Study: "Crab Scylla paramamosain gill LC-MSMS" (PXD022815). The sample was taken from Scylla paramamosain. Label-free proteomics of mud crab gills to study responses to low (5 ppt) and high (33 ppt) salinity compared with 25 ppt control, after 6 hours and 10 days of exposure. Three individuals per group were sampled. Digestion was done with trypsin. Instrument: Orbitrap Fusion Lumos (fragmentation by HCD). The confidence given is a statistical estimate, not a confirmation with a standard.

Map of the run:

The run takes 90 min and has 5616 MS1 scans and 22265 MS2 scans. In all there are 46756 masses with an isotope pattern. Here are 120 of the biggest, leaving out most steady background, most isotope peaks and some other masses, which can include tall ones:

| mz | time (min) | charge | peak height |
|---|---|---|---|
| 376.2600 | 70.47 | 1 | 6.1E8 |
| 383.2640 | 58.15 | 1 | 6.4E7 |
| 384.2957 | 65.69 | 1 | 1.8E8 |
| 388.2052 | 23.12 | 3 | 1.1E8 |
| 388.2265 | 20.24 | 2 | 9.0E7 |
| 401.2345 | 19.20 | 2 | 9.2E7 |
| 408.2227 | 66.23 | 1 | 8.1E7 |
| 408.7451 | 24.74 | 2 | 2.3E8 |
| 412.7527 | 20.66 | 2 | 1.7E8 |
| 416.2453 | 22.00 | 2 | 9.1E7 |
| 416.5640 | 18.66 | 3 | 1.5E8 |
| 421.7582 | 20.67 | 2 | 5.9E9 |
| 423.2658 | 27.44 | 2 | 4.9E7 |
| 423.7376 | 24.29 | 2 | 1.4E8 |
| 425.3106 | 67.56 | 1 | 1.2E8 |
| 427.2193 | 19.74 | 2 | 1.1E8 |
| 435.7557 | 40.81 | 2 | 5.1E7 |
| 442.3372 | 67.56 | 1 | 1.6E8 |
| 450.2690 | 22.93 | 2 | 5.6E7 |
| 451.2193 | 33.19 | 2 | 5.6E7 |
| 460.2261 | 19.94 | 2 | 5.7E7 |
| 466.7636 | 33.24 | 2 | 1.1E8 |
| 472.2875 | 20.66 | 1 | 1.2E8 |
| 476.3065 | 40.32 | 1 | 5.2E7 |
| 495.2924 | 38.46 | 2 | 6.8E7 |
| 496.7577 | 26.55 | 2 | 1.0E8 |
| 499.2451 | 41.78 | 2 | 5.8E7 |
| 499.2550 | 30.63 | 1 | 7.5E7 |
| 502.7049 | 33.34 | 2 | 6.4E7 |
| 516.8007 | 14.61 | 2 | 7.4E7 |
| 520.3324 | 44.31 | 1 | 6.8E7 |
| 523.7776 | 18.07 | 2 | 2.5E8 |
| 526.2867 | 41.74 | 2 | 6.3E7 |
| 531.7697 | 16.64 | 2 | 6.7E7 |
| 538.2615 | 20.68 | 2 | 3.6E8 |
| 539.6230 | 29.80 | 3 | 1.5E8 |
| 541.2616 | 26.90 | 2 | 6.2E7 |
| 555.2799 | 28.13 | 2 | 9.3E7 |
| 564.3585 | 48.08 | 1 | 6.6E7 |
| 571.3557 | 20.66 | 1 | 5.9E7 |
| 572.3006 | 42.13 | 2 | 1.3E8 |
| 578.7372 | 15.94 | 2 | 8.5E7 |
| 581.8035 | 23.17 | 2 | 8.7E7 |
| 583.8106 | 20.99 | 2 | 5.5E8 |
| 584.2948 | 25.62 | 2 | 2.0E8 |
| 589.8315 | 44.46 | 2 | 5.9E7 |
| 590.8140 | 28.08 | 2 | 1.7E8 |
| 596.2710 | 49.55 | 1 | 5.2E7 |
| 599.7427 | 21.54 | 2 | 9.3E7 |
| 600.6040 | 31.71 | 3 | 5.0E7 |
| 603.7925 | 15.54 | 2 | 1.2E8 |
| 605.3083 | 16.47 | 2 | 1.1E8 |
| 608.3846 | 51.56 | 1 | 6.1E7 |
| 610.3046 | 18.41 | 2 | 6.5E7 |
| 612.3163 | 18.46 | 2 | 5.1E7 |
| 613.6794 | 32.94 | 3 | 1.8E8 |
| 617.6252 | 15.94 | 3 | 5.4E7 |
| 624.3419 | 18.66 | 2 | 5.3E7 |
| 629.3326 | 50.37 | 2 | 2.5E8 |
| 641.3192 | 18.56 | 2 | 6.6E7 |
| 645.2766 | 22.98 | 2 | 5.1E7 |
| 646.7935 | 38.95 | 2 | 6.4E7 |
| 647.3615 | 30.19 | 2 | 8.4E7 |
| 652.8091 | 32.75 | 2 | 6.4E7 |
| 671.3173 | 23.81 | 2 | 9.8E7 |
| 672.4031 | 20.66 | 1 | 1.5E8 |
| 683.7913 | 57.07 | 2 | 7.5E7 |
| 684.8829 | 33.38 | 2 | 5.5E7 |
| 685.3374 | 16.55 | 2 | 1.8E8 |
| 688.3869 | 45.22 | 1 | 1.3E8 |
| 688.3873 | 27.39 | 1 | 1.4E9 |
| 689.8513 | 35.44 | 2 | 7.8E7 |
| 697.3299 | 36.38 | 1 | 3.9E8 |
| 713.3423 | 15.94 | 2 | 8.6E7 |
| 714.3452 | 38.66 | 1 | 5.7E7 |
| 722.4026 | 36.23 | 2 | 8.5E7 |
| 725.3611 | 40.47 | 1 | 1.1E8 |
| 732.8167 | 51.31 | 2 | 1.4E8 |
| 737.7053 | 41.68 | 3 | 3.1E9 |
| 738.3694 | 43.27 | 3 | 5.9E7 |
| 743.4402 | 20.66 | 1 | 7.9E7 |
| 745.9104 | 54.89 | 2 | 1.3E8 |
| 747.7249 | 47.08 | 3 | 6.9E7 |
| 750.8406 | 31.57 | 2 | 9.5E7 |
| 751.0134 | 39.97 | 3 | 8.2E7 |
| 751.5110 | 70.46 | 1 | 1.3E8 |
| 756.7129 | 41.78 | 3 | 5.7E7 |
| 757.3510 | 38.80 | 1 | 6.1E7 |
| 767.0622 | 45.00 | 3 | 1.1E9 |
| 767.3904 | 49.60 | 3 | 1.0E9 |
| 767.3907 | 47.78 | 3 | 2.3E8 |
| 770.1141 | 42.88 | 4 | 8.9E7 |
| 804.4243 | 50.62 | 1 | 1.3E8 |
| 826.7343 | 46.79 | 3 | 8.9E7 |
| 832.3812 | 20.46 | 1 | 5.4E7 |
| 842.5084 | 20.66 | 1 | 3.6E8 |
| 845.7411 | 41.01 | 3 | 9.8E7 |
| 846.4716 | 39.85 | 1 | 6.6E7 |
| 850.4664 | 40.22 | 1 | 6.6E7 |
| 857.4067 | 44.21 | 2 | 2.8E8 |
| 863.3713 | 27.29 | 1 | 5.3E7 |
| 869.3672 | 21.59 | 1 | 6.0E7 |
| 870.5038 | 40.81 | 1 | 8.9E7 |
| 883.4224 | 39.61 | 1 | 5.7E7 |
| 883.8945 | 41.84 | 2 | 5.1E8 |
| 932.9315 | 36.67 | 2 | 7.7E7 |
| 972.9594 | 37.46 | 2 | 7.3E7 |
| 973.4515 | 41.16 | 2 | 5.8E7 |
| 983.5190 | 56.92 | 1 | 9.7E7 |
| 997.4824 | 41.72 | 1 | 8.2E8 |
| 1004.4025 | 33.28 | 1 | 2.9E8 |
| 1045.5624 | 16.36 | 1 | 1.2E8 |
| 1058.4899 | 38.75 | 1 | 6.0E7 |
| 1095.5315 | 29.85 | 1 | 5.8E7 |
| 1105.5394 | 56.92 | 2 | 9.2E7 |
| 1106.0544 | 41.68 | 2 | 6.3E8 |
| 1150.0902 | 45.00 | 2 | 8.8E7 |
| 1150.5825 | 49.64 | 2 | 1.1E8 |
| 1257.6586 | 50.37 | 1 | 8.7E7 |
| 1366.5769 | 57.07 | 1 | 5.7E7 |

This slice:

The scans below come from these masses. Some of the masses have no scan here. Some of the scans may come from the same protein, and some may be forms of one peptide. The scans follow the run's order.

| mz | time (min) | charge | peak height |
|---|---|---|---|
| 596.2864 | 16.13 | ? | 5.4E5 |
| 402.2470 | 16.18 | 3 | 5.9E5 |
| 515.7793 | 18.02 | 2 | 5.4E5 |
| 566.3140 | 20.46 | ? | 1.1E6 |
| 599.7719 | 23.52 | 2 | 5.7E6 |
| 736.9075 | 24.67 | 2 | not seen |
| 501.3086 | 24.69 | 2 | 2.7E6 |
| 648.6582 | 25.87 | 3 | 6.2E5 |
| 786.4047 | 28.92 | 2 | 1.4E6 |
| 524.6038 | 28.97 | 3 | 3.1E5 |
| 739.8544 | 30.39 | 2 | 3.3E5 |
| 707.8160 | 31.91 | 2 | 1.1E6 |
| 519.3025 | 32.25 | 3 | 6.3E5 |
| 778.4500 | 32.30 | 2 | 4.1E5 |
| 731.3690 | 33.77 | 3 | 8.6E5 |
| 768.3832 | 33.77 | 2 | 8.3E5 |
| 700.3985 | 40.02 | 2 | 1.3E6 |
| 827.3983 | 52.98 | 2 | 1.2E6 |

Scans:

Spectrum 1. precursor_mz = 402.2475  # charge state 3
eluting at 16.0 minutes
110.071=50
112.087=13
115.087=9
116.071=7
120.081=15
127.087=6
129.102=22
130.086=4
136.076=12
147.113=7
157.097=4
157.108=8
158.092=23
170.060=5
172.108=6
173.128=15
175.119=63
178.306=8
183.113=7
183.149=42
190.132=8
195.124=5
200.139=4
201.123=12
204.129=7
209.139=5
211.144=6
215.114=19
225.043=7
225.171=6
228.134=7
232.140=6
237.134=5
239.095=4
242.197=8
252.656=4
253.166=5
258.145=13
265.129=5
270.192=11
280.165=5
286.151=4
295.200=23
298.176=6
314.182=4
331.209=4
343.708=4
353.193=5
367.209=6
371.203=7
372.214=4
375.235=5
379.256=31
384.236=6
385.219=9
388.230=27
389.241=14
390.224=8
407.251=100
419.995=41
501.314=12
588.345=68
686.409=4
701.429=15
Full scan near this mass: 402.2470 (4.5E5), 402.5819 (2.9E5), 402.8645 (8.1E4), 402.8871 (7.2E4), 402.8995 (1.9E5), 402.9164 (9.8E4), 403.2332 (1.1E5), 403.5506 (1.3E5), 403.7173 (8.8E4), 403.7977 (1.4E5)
Matches:
  RLHPISIGVGR, 0.99
From: Cytochrome P450 302a1, mitochondrial (O3P69_015840, A0AAW0T8F6)
Peaks accounted for:
Imm-H	110.071
Imm-R-NH3	112.087
b2-NH3²⁺	127.087
int(GV-CO)	129.102
int(GV)	157.097
y1-H2O	157.108
y1-NH3	158.092
int(IS-CO)	173.128
y1	175.119
int(IS-H2O)	183.113
int(PI-CO)	183.149
b3-H2O²⁺	195.124
int(IS)	201.123
b3²⁺	204.129
int(PI)	211.144
y2-NH3	215.114
y2	232.140
a2	242.197
b4²⁺	252.656
b2-NH3	253.166
int(SIG)	258.145
b2	270.192
int(PIS-H2O)	280.165
int(PIS)	298.176
y3-NH3	314.182
y3	331.209
b6-H2O²⁺	343.708
y4-NH3	371.203
a3	379.256
y4	388.230
b3-H2O	389.241
b3-NH3	390.224
b3	407.251
y5	501.314
y6	588.345
b6-H2O	686.409
y7	701.429

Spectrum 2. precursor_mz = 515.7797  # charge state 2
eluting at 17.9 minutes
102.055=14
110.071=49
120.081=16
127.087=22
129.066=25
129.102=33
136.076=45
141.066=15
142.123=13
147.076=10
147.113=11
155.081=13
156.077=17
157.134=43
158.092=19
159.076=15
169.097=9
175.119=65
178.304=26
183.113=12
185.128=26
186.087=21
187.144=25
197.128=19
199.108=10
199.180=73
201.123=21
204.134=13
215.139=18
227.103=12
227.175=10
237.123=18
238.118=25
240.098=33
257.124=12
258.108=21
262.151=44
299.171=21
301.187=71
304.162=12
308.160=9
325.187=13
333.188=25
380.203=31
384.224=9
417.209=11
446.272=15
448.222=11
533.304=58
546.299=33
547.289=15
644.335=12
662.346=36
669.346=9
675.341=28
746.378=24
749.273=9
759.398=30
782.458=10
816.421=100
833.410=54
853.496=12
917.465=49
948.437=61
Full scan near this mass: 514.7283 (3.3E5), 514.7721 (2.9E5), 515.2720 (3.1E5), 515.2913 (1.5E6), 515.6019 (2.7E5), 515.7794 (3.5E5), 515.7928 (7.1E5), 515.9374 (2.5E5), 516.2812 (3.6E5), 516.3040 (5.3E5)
Matches:
  ITGPESIASR, 0.99
From: Strictosidine synthase conserved region domain-containing protein (O3P69_015686, A0AAW0SIE4)
Peaks accounted for:
Imm-E	102.055
y1-NH3	158.092
y1	175.119
a2	187.144
b2-H2O	197.128
b2	215.139
y2	262.151
y3	333.188
y7²⁺	380.203
y4	446.272
y5	533.304
y6-H2O	644.335
y6	662.346
y7	759.398
y8	816.421
y9	917.465
Probably co-isolated: IANAIVM(ox)PGK/2 at m/z 515.29, with y1 147.113, b2 185.128, y2 204.134, b3 299.171, y3 301.187, y4 448.222, y5 547.289

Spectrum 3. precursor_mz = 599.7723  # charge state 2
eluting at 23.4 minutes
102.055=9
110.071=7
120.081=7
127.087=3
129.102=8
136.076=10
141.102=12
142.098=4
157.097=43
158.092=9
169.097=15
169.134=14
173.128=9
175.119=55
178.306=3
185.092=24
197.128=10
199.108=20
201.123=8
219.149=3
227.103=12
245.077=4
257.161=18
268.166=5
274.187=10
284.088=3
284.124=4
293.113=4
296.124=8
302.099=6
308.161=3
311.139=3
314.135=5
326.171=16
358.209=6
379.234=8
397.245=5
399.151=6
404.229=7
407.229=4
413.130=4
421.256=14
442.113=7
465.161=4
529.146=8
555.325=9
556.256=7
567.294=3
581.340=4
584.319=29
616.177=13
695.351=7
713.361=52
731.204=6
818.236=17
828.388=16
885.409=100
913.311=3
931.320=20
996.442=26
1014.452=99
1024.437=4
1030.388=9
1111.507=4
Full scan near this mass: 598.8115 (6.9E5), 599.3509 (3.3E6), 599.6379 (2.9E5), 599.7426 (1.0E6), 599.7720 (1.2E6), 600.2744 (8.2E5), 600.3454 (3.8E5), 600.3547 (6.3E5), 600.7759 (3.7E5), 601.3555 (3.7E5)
Matches:
  SPEGDEYFVR, 0.99
From: Uncharacterized protein (O3P69_011532, A0AAW0T7Z7)
Peaks accounted for:
Imm-E	102.055
Imm-F	120.081
Imm-Y	136.076
a2	157.097
y1-NH3	158.092
y1	175.119
b2	185.092
int(PE-CO)	199.108
int(PE)	227.103
int(DE)	245.077
y2-NH3	257.161
y2	274.187
int(EGD-H2O)	284.088
int(PEG)	284.124
int(EY)	293.113
b3-H2O	296.124
int(EGD)	302.099
int(YF)	311.139
b3	314.135
int(PEGD)	399.151
y3-NH3	404.229
y3	421.256
int(GDEY)	465.161
y9²⁺	556.256
y4-NH3	567.294
y4	584.319
y5-H2O	695.351
y5	713.361
y6	828.388
y7	885.409
y8-H2O	996.442
y8	1014.452
y9	1111.507

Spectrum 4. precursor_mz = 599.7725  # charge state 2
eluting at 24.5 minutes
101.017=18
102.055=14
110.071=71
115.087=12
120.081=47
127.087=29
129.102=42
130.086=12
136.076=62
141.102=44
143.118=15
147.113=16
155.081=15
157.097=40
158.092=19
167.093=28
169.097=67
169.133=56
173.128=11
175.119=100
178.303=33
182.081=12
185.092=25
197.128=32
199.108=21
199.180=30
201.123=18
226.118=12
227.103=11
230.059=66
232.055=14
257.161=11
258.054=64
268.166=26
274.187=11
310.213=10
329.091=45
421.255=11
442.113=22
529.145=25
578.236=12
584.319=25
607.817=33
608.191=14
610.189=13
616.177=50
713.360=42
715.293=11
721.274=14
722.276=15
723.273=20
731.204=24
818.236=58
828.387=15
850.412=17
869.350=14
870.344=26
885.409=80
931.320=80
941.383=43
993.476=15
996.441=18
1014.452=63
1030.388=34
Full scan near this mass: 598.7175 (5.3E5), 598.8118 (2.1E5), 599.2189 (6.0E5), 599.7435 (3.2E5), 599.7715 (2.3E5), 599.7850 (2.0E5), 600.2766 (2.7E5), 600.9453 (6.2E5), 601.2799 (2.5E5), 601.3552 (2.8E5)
The same precursor as scan 3. The peaks in common include scan 3's y1, y2, y3, y4, y5, y6, y7 and y8.
Matches:
  SPEGDEYFVR, 0.99
From: Uncharacterized protein (O3P69_011532, A0AAW0T7Z7)
Peaks accounted for:
Imm-E	102.055
Imm-F	120.081
Imm-Y	136.076
a2	157.097
y1-NH3	158.092
y1	175.119
b2	185.092
y2-NH3	257.161
y2	274.187
y3	421.255
y4	584.319
y5	713.360
y6	828.387
y7	885.409
y8-H2O	996.441
y8	1014.452

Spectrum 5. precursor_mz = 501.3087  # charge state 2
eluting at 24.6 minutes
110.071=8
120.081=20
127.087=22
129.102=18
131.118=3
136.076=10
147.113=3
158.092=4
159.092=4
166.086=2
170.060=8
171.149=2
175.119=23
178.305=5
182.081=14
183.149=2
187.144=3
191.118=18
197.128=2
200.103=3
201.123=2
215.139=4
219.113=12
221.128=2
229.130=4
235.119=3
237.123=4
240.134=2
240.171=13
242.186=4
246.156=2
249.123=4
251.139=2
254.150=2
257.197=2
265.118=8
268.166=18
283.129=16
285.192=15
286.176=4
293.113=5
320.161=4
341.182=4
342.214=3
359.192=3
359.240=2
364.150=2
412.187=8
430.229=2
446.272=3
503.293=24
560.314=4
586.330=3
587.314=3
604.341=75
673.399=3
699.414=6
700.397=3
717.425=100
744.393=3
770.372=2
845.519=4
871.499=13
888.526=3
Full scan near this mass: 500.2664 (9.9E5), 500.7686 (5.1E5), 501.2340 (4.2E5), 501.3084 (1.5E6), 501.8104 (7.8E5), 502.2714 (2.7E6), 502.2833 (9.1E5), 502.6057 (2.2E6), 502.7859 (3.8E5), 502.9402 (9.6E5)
Matches:
  LK(carb)ITGSLAR, 0.85
From: 40S ribosomal protein S25 (O3P69_004598, A0AAW0UCQ0)
Peaks accounted for:
y1-NH3	158.092
y1	175.119
int(IT-CO)	187.144
int(IT-H2O)	197.128
int(SL)	201.123
int(IT)	215.139
y2-NH3	229.130
y2	246.156
a2	257.197
b2-NH3	268.166
b2	285.192
y3-NH3	342.214
int(ITGS)	359.192
y3	359.240
y4	446.272
y5	503.293
y6-H2O	586.330
y6-NH3	587.314
y6	604.341
y7-H2O	699.414
y7-NH3	700.397
y7	717.425
y8-NH3	871.499
y8	888.526

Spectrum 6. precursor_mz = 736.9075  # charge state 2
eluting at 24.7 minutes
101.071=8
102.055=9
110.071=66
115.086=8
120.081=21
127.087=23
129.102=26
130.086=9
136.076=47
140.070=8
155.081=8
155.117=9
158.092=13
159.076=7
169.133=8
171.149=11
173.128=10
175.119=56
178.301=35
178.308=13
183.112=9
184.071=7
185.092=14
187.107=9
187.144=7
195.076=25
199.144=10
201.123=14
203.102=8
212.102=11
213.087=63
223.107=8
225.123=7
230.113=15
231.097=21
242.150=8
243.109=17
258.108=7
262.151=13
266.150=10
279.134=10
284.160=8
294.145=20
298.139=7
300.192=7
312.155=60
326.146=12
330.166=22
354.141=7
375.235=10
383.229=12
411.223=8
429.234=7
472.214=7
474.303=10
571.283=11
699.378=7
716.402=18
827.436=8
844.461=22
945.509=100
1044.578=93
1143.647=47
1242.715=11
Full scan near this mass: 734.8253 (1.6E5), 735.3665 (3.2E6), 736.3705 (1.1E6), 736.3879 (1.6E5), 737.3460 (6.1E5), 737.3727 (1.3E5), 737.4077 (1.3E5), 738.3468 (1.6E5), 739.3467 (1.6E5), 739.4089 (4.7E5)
Matches:
  ETVVVTQNQVISR, 0.99
From: Cytochrome P450 302a1, mitochondrial (O3P69_015840, A0AAW0T8F6)
Peaks accounted for:
Imm-Q	101.071
a1	102.055
y1-NH3	158.092
int(VV-CO)	171.149
int(TV-CO)	173.128
y1	175.119
int(TV-H2O)	183.112
int(VV)	199.144
int(TV)	201.123
a2	203.102
int(TQ-H2O)	212.102
b2-H2O	213.087
int(TQ)	230.113
b2	231.097
int(QN)	243.109
y2	262.151
int(TVV)	300.192
b3-H2O	312.155
b3	330.166
y3	375.235
b4-H2O	411.223
b4	429.234
int(TQNQ)	472.214
y4	474.303
y6-NH3	699.378
y6	716.402
y7-NH3	827.436
y7	844.461
y8	945.509
y9	1044.578
y10	1143.647
y11	1242.715

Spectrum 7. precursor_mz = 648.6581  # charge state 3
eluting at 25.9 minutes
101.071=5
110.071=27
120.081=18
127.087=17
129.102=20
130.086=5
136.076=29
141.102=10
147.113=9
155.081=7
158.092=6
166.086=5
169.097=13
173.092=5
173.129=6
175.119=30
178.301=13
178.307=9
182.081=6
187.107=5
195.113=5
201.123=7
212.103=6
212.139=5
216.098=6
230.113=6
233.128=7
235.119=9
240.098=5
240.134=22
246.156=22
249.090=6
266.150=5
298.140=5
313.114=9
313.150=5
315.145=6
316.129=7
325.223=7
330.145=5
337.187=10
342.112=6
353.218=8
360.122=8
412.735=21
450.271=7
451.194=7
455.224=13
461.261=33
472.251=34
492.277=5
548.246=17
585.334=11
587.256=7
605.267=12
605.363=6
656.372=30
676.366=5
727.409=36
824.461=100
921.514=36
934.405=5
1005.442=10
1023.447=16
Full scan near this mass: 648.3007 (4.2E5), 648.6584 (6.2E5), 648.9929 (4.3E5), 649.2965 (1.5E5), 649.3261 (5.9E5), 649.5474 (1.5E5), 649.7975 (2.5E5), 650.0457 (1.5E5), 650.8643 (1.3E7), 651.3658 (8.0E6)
Matches:
  GPPHTDPYSAPPAALPEAR, 0.99
From: C-type lectin domain-containing protein (O3P69_020088, A0AAW0TJV0)
Peaks accounted for:
Imm-H	110.071
a2	127.087
Imm-Y	136.076
int(AP-CO)	141.102
b2	155.081
y1-NH3	158.092
int(AP)	169.097
y1	175.119
int(PP)	195.113
int(PH)	235.119
int(PAA)	240.134
y2	246.156
int(APP)	266.150
int(PEA)	298.140
int(APPA)	337.187
int(PAAL)	353.218
y8²⁺	412.735
int(PPAAL)	450.271
int(PHTD)	451.194
y4-NH3	455.224
y9²⁺	461.261
y4	472.251
int(PPHTD)	548.246
y5	585.334
b6-H2O	587.256
b6	605.267
y6	656.372
y7	727.409
y8	824.461
y9	921.514
b9-H2O	934.405
b10-H2O	1005.442
b10	1023.447

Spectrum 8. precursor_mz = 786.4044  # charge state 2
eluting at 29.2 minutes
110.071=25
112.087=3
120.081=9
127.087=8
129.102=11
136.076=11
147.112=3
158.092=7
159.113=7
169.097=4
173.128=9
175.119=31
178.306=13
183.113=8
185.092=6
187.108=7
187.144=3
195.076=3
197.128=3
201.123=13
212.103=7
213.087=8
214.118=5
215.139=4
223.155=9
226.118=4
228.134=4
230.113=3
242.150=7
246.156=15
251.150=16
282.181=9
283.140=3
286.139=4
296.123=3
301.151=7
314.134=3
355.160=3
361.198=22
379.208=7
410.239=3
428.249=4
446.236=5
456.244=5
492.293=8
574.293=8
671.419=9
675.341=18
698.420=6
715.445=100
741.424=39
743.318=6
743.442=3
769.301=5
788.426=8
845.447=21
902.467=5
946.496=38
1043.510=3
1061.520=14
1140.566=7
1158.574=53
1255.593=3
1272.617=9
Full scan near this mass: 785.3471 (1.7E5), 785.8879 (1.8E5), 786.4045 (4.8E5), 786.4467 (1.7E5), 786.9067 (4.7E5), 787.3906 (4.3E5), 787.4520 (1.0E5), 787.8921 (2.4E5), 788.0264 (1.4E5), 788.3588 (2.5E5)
Matches:
  LSVNPDTGLTQAEAR, 0.99
From: Sodium/potassium-transporting ATPase subunit alpha (O3P69_015889, A0AAW0T825)
Peaks accounted for:
Imm-R-NH3	112.087
y1-NH3	158.092
a2	173.128
y1	175.119
b2-H2O	183.113
b2	201.123
y2	246.156
b3-H2O	282.181
int(SVN-H2O)	283.140
int(PDT-H2O)	296.123
int(SVN)	301.151
int(PDT)	314.134
y4	446.236
y5	574.293
y6	675.341
y7	788.426
y8	845.447
y9	946.496
y10-H2O	1043.510
y10	1061.520
y11-H2O	1140.566
y11	1158.574
y12-NH3	1255.593
y12	1272.617

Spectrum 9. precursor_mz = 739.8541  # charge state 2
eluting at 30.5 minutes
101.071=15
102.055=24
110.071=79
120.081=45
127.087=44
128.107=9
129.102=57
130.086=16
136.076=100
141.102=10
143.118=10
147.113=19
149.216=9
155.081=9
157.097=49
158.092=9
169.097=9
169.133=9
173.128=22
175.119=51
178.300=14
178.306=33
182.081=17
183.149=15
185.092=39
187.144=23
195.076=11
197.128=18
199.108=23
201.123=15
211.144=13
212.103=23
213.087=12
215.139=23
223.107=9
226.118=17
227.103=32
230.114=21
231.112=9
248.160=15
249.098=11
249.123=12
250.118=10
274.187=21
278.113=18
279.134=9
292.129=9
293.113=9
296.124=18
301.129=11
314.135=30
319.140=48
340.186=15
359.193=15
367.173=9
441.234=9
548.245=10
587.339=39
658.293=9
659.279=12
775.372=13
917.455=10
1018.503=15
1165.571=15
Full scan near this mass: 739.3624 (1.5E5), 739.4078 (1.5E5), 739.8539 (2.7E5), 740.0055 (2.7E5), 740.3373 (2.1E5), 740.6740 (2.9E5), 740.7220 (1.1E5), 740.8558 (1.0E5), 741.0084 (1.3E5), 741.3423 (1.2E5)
Matches:
  SPEFTSENPLETK, 0.99
From: Sodium/potassium-transporting ATPase subunit alpha (O3P69_015889, A0AAW0T825)
Peaks accounted for:
Imm-E	102.055
Imm-F	120.081
y1-H2O	129.102
y1-NH3	130.086
y1	147.113
a2	157.097
b2	185.092
y2	248.160
b3-H2O	296.124
b3	314.135
int(PLE)	340.186
y3-H2O	359.193
int(PLET)	441.234
y5	587.339
y8	917.455
y9	1018.503
y10	1165.571

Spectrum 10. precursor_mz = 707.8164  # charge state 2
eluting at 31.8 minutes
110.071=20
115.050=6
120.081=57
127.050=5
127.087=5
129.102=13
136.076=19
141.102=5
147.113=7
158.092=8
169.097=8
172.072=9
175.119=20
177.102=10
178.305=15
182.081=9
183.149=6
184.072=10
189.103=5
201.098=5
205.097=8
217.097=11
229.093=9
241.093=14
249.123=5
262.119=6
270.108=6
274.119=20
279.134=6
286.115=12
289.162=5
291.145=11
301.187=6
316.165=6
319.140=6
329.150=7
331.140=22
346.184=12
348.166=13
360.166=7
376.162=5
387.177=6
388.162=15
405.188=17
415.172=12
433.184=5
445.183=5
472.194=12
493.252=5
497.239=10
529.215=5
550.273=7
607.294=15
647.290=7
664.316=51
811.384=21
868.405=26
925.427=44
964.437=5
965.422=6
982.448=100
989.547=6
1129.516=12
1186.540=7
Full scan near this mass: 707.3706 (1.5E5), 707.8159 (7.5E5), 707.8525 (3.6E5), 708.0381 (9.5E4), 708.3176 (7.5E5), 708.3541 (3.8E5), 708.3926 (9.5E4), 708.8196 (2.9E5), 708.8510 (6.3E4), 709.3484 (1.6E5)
Matches:
  GGGGGFGGGFGGGFGGGR, 0.99
From: Uncharacterized protein (O3P69_006056, A0AAW0U7Y3)
Peaks accounted for:
b2	115.050
Imm-F	120.081
y1-NH3	158.092
b3	172.072
y1	175.119
int(GF-CO)	177.102
a4	201.098
int(GF)	205.097
b4	229.093
int(GGF)	262.119
b5	286.115
y3	289.162
int(GGGF)	319.140
y4	346.184
a6	405.188
b6-H2O	415.172
b6	433.184
b7-H2O	472.194
y5	493.252
b8-H2O	529.215
y6	550.273
y7	607.294
y8-NH3	647.290
y8	664.316
y9	811.384
y10	868.405
y11	925.427
y12-NH3	965.422
y12	982.448
y13	1129.516
y14	1186.540

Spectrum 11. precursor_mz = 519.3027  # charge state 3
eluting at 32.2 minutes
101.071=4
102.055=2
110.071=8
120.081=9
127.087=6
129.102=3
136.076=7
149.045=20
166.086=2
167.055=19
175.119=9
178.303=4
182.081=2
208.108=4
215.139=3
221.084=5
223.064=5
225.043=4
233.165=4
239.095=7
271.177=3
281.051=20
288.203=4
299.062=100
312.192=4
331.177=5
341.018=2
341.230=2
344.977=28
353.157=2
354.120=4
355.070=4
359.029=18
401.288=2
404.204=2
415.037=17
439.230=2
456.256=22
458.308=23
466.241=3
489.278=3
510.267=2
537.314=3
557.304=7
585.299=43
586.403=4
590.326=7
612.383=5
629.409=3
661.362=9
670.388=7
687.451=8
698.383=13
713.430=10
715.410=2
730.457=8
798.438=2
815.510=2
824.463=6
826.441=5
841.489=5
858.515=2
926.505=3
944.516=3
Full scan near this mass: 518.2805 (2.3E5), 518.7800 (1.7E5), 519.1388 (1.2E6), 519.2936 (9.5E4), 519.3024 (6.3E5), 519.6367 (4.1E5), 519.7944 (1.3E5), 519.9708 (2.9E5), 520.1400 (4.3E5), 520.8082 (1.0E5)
Matches:
  RALDELQTK(carb)GLIR, 0.90
From: 40S ribosomal protein S25 (O3P69_004598, A0AAW0UCQ0)
Peaks accounted for:
Imm-Q	101.071
Imm-E	102.055
y1	175.119
y2-NH3	271.177
y2	288.203
b3	341.230
y3	401.288
b4-NH3	439.230
b4	456.256
y4	458.308
a5	557.304
b5	585.299
y5-NH3	612.383
y5	629.409
a6	670.388
b6	698.383
y6-NH3	713.430
y6	730.457
b7	826.441
y7-NH3	841.489
y7	858.515

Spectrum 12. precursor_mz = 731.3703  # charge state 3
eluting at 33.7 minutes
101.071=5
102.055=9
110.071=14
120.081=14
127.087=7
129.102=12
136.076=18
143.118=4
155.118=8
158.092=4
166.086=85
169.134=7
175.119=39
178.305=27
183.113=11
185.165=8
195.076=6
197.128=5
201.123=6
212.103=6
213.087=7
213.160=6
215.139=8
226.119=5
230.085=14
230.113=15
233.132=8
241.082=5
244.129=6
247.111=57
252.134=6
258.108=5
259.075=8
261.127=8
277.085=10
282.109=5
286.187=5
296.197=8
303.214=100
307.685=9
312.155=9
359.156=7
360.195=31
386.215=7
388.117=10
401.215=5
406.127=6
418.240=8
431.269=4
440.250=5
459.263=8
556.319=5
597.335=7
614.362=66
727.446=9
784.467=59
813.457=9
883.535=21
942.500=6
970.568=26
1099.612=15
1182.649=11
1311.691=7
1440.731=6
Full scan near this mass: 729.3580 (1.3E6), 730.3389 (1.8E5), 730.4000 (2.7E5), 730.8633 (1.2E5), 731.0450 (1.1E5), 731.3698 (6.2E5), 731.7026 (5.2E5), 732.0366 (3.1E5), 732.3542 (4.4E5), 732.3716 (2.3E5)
Matches:
  VM(ox)LVTQEEM(ox)ESVGLPVDKR, 0.99
From: NADH dehydrogenase [ubiquinone] 1 beta subcomplex subunit 7 (O3P69_019511, A0AAW0SY00)
Peaks accounted for:
Imm-Q	101.071
Imm-E	102.055
y1-NH3	158.092
int(PV-CO)	169.134
y1	175.119
b2-CH4SO	183.113
int(LV-CO)	185.165
int(PV)	197.128
int(VT)	201.123
int(TQ-H2O)	212.103
int(LV)	213.160
int(TQ)	230.113
int(M(ox)L-CO)	233.132
int(DK)	244.129
b2	247.111
int(QE)	258.108
int(EM(ox)-H2O)	259.075
int(M(ox)L)	261.127
int(EM(ox))	277.085
y2-NH3	286.187
b3-CH4SO	296.197
y2	303.214
y5²⁺	307.685
int(PVD)	312.155
int(TQE)	359.156
b3	360.195
int(EEM(ox)-H2O)	388.117
y3-NH3	401.215
int(EEM(ox))	406.127
y3	418.240
a4	431.269
int(PVDK)	440.250
b4	459.263
y5-NH3	597.335
y5	614.362
y6	727.446
y7	784.467
y8	883.535
y9	970.568
y10	1099.612
y11-CH4SO	1182.649
y12-CH4SO	1311.691
y13-CH4SO	1440.731

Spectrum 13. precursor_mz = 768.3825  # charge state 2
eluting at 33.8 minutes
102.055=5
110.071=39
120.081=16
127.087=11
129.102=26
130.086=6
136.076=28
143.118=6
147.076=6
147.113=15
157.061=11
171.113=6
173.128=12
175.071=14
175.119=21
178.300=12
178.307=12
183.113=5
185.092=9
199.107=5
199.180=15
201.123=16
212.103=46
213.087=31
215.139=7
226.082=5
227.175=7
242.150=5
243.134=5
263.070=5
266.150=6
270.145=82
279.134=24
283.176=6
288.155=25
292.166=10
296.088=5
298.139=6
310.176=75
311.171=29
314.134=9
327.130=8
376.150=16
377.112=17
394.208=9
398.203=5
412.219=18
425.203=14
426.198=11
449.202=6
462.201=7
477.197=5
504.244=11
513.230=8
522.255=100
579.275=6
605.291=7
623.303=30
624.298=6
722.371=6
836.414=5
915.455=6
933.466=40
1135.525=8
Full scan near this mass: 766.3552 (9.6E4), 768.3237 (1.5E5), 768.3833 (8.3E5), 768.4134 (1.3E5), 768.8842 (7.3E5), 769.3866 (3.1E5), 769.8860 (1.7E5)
Matches:
  SSLLSDPNVTPDYK, 0.99
From: NADH dehydrogenase [ubiquinone] 1 beta subcomplex subunit 7 (O3P69_019511, A0AAW0SY00)
Peaks accounted for:
y1-H2O	129.102
y1-NH3	130.086
Imm-Y	136.076
a2	147.076
y1	147.113
b2-H2O	157.061
int(TP-CO)	171.113
int(SL-CO)	173.128
b2	175.071
int(SL-H2O)	183.113
int(DP-CO)	185.092
int(TP)	199.107
int(LL-CO)	199.180
int(SL)	201.123
int(PN)	212.103
int(DP)	213.087
int(LL)	227.175
b3-H2O	270.145
b3	288.155
y2-H2O	292.166
y2	310.176
int(PNV)	311.171
int(TPD)	314.134
int(DPN)	327.130
int(PDY)	376.150
int(PNVT)	412.219
y3	425.203
int(DPNV)	426.198
int(TPDY)	477.197
y4-H2O	504.244
y4	522.255
y5-H2O	605.291
y5	623.303
int(PNVTPD)	624.298
y6	722.371
y7	836.414
y8-H2O	915.455
y8	933.466
y10	1135.525

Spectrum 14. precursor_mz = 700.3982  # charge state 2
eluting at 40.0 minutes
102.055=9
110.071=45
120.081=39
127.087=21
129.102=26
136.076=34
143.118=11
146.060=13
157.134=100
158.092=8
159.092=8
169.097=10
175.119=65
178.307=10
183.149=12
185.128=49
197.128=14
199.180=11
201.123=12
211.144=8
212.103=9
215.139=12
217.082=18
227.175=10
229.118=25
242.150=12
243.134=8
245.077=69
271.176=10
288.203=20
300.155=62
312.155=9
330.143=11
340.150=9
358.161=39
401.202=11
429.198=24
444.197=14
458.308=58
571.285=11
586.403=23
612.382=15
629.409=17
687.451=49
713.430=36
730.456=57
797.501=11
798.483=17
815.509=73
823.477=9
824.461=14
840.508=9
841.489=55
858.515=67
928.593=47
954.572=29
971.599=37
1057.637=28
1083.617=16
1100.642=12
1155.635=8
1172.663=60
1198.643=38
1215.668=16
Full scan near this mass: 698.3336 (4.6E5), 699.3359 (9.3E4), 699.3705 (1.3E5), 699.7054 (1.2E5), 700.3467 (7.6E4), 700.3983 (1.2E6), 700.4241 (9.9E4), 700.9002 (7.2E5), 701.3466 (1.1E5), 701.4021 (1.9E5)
Relative to scan 11, this peptide measures about 156.10 Da lighter. Recurring here: scan 11's y1, y2, y4, y5, y6 and y7. Moved by the same mass: that scan's b3 to 185.128 (b2 here), b4 to 300.155 (b3 here), b5 to 429.198 (b4 here).
Matches:
  ALDELQTK(carb)GLIR, 0.90
From: 40S ribosomal protein S25 (O3P69_004598, A0AAW0UCQ0)
Peaks accounted for:
Imm-E	102.055
a2	157.134
y1-NH3	158.092
y1	175.119
b2	185.128
int(LI-CO)	199.180
int(LD-CO)	201.123
int(EL-CO)	215.139
int(DE-CO)	217.082
int(LI)	227.175
int(LD)	229.118
int(LQ)	242.150
int(EL)	243.134
int(DE)	245.077
y2-NH3	271.176
y2	288.203
b3	300.155
int(LDE-H2O)	340.150
int(LDE)	358.161
a4	401.202
b4	429.198
y4	458.308
y5-NH3	612.382
y5	629.409
y6-NH3	713.430
y6	730.456
y7-H2O	840.508
y7-NH3	841.489
y7	858.515
y8-NH3	954.572
y8	971.599
y9-NH3	1083.617
y9	1100.642
y10-NH3	1198.643
y10	1215.668

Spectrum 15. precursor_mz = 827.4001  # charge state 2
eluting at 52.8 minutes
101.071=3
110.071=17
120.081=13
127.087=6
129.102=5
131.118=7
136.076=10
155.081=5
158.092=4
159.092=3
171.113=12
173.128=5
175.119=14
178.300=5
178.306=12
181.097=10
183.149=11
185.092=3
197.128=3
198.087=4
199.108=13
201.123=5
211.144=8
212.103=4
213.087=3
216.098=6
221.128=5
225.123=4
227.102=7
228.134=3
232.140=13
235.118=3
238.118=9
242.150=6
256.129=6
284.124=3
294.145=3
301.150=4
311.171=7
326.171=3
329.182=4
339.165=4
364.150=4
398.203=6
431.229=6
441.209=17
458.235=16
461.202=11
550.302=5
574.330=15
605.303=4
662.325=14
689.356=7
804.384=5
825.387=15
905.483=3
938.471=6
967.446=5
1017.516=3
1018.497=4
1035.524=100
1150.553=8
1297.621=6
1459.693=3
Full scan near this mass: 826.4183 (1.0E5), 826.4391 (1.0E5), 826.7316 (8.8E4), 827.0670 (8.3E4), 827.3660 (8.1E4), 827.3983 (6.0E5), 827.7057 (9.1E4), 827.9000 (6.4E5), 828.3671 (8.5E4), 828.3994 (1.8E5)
Matches:
  TGPTFDPLYGFPEGR, 0.98
From: NADH dehydrogenase [ubiquinone] 1 beta subcomplex subunit 7 (O3P69_019511, A0AAW0SY00)
Peaks accounted for:
Imm-F	120.081
int(GP-CO)	127.087
Imm-Y	136.076
int(GP)	155.081
y1-NH3	158.092
int(PT-CO)	171.113
y1	175.119
int(PT-H2O)	181.097
int(PL-CO)	183.149
int(DP-CO)	185.092
int(PT)	199.108
int(PL)	211.144
int(DP)	213.087
int(PE)	227.102
a3	228.134
y2	232.140
b3-H2O	238.118
b3	256.129
int(PEG)	284.124
int(DPL)	326.171
b4-H2O	339.165
int(TFD)	364.150
int(PLYG)	431.229
y4-NH3	441.209
y4	458.235
int(PTFD)	461.202
y5	605.303
y6	662.325
y7	825.387
y8	938.471
y9-H2O	1017.516
y9-NH3	1018.497
y9	1035.524
y10	1150.553
y11	1297.621

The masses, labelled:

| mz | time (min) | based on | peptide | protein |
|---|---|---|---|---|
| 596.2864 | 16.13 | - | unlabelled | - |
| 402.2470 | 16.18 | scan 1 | RLHPISIGVGR | Cytochrome P450 302a1, mitochondrial (A0AAW0T8F6) |
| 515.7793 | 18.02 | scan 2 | ITGPESIASR | Strictosidine synthase conserved region domain-containing protein (A0AAW0SIE4) |
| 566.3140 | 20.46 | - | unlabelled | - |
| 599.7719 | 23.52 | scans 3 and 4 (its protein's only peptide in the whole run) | SPEGDEYFVR | Uncharacterized protein (A0AAW0T7Z7) (rests on one peptide) |
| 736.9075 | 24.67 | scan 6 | ETVVVTQNQVISR | Cytochrome P450 302a1, mitochondrial (A0AAW0T8F6) |
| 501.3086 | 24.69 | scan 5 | LK(carb)ITGSLAR | 40S ribosomal protein S25 (A0AAW0UCQ0) |
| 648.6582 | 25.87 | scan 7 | GPPHTDPYSAPPAALPEAR | C-type lectin domain-containing protein (A0AAW0TJV0) |
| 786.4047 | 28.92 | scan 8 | LSVNPDTGLTQAEAR | Sodium/potassium-transporting ATPase subunit alpha (A0AAW0T825) |
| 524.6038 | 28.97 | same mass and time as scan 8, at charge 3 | LSVNPDTGLTQAEAR | Sodium/potassium-transporting ATPase subunit alpha (A0AAW0T825) |
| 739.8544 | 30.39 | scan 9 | SPEFTSENPLETK | Sodium/potassium-transporting ATPase subunit alpha (A0AAW0T825) |
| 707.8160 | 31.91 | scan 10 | GGGGGFGGGFGGGFGGGR | Uncharacterized protein (A0AAW0U7Y3) |
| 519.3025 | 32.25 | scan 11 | RALDELQTK(carb)GLIR | 40S ribosomal protein S25 (A0AAW0UCQ0) |
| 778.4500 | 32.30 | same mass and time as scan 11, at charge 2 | RALDELQTK(carb)GLIR | 40S ribosomal protein S25 (A0AAW0UCQ0) |
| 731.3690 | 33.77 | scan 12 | VM(ox)LVTQEEM(ox)ESVGLPVDKR | NADH dehydrogenase [ubiquinone] 1 beta subcomplex subunit 7 (A0AAW0SY00) |
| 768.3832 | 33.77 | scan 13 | SSLLSDPNVTPDYK | NADH dehydrogenase [ubiquinone] 1 beta subcomplex subunit 7 (A0AAW0SY00) |
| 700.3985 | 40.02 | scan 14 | ALDELQTK(carb)GLIR | 40S ribosomal protein S25 (A0AAW0UCQ0) |
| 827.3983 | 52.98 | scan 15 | TGPTFDPLYGFPEGR | NADH dehydrogenase [ubiquinone] 1 beta subcomplex subunit 7 (A0AAW0SY00) |

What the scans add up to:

- Scans 1 and 6: 2 peptides of Cytochrome P450 302a1, mitochondrial (O3P69_015840, A0AAW0T8F6). These scans cover residues 410-420 and 436-448 of its 538 residues.
- Scans 5, 11 and 14: 3 peptides of 40S ribosomal protein S25 (O3P69_004598, A0AAW0UCQ0). These scans cover residues 75-96 of its 115 residues.
- Scans 8 and 9: 2 peptides of Sodium/potassium-transporting ATPase subunit alpha (O3P69_015889, A0AAW0T825). These scans cover residues 102-116 and 275-287 of its 1070 residues.
- Scans 12, 13 and 15: 3 peptides of NADH dehydrogenase [ubiquinone] 1 beta subcomplex subunit 7 (O3P69_019511, A0AAW0SY00). These scans cover residues 6-34 and 38-56 of its 126 residues.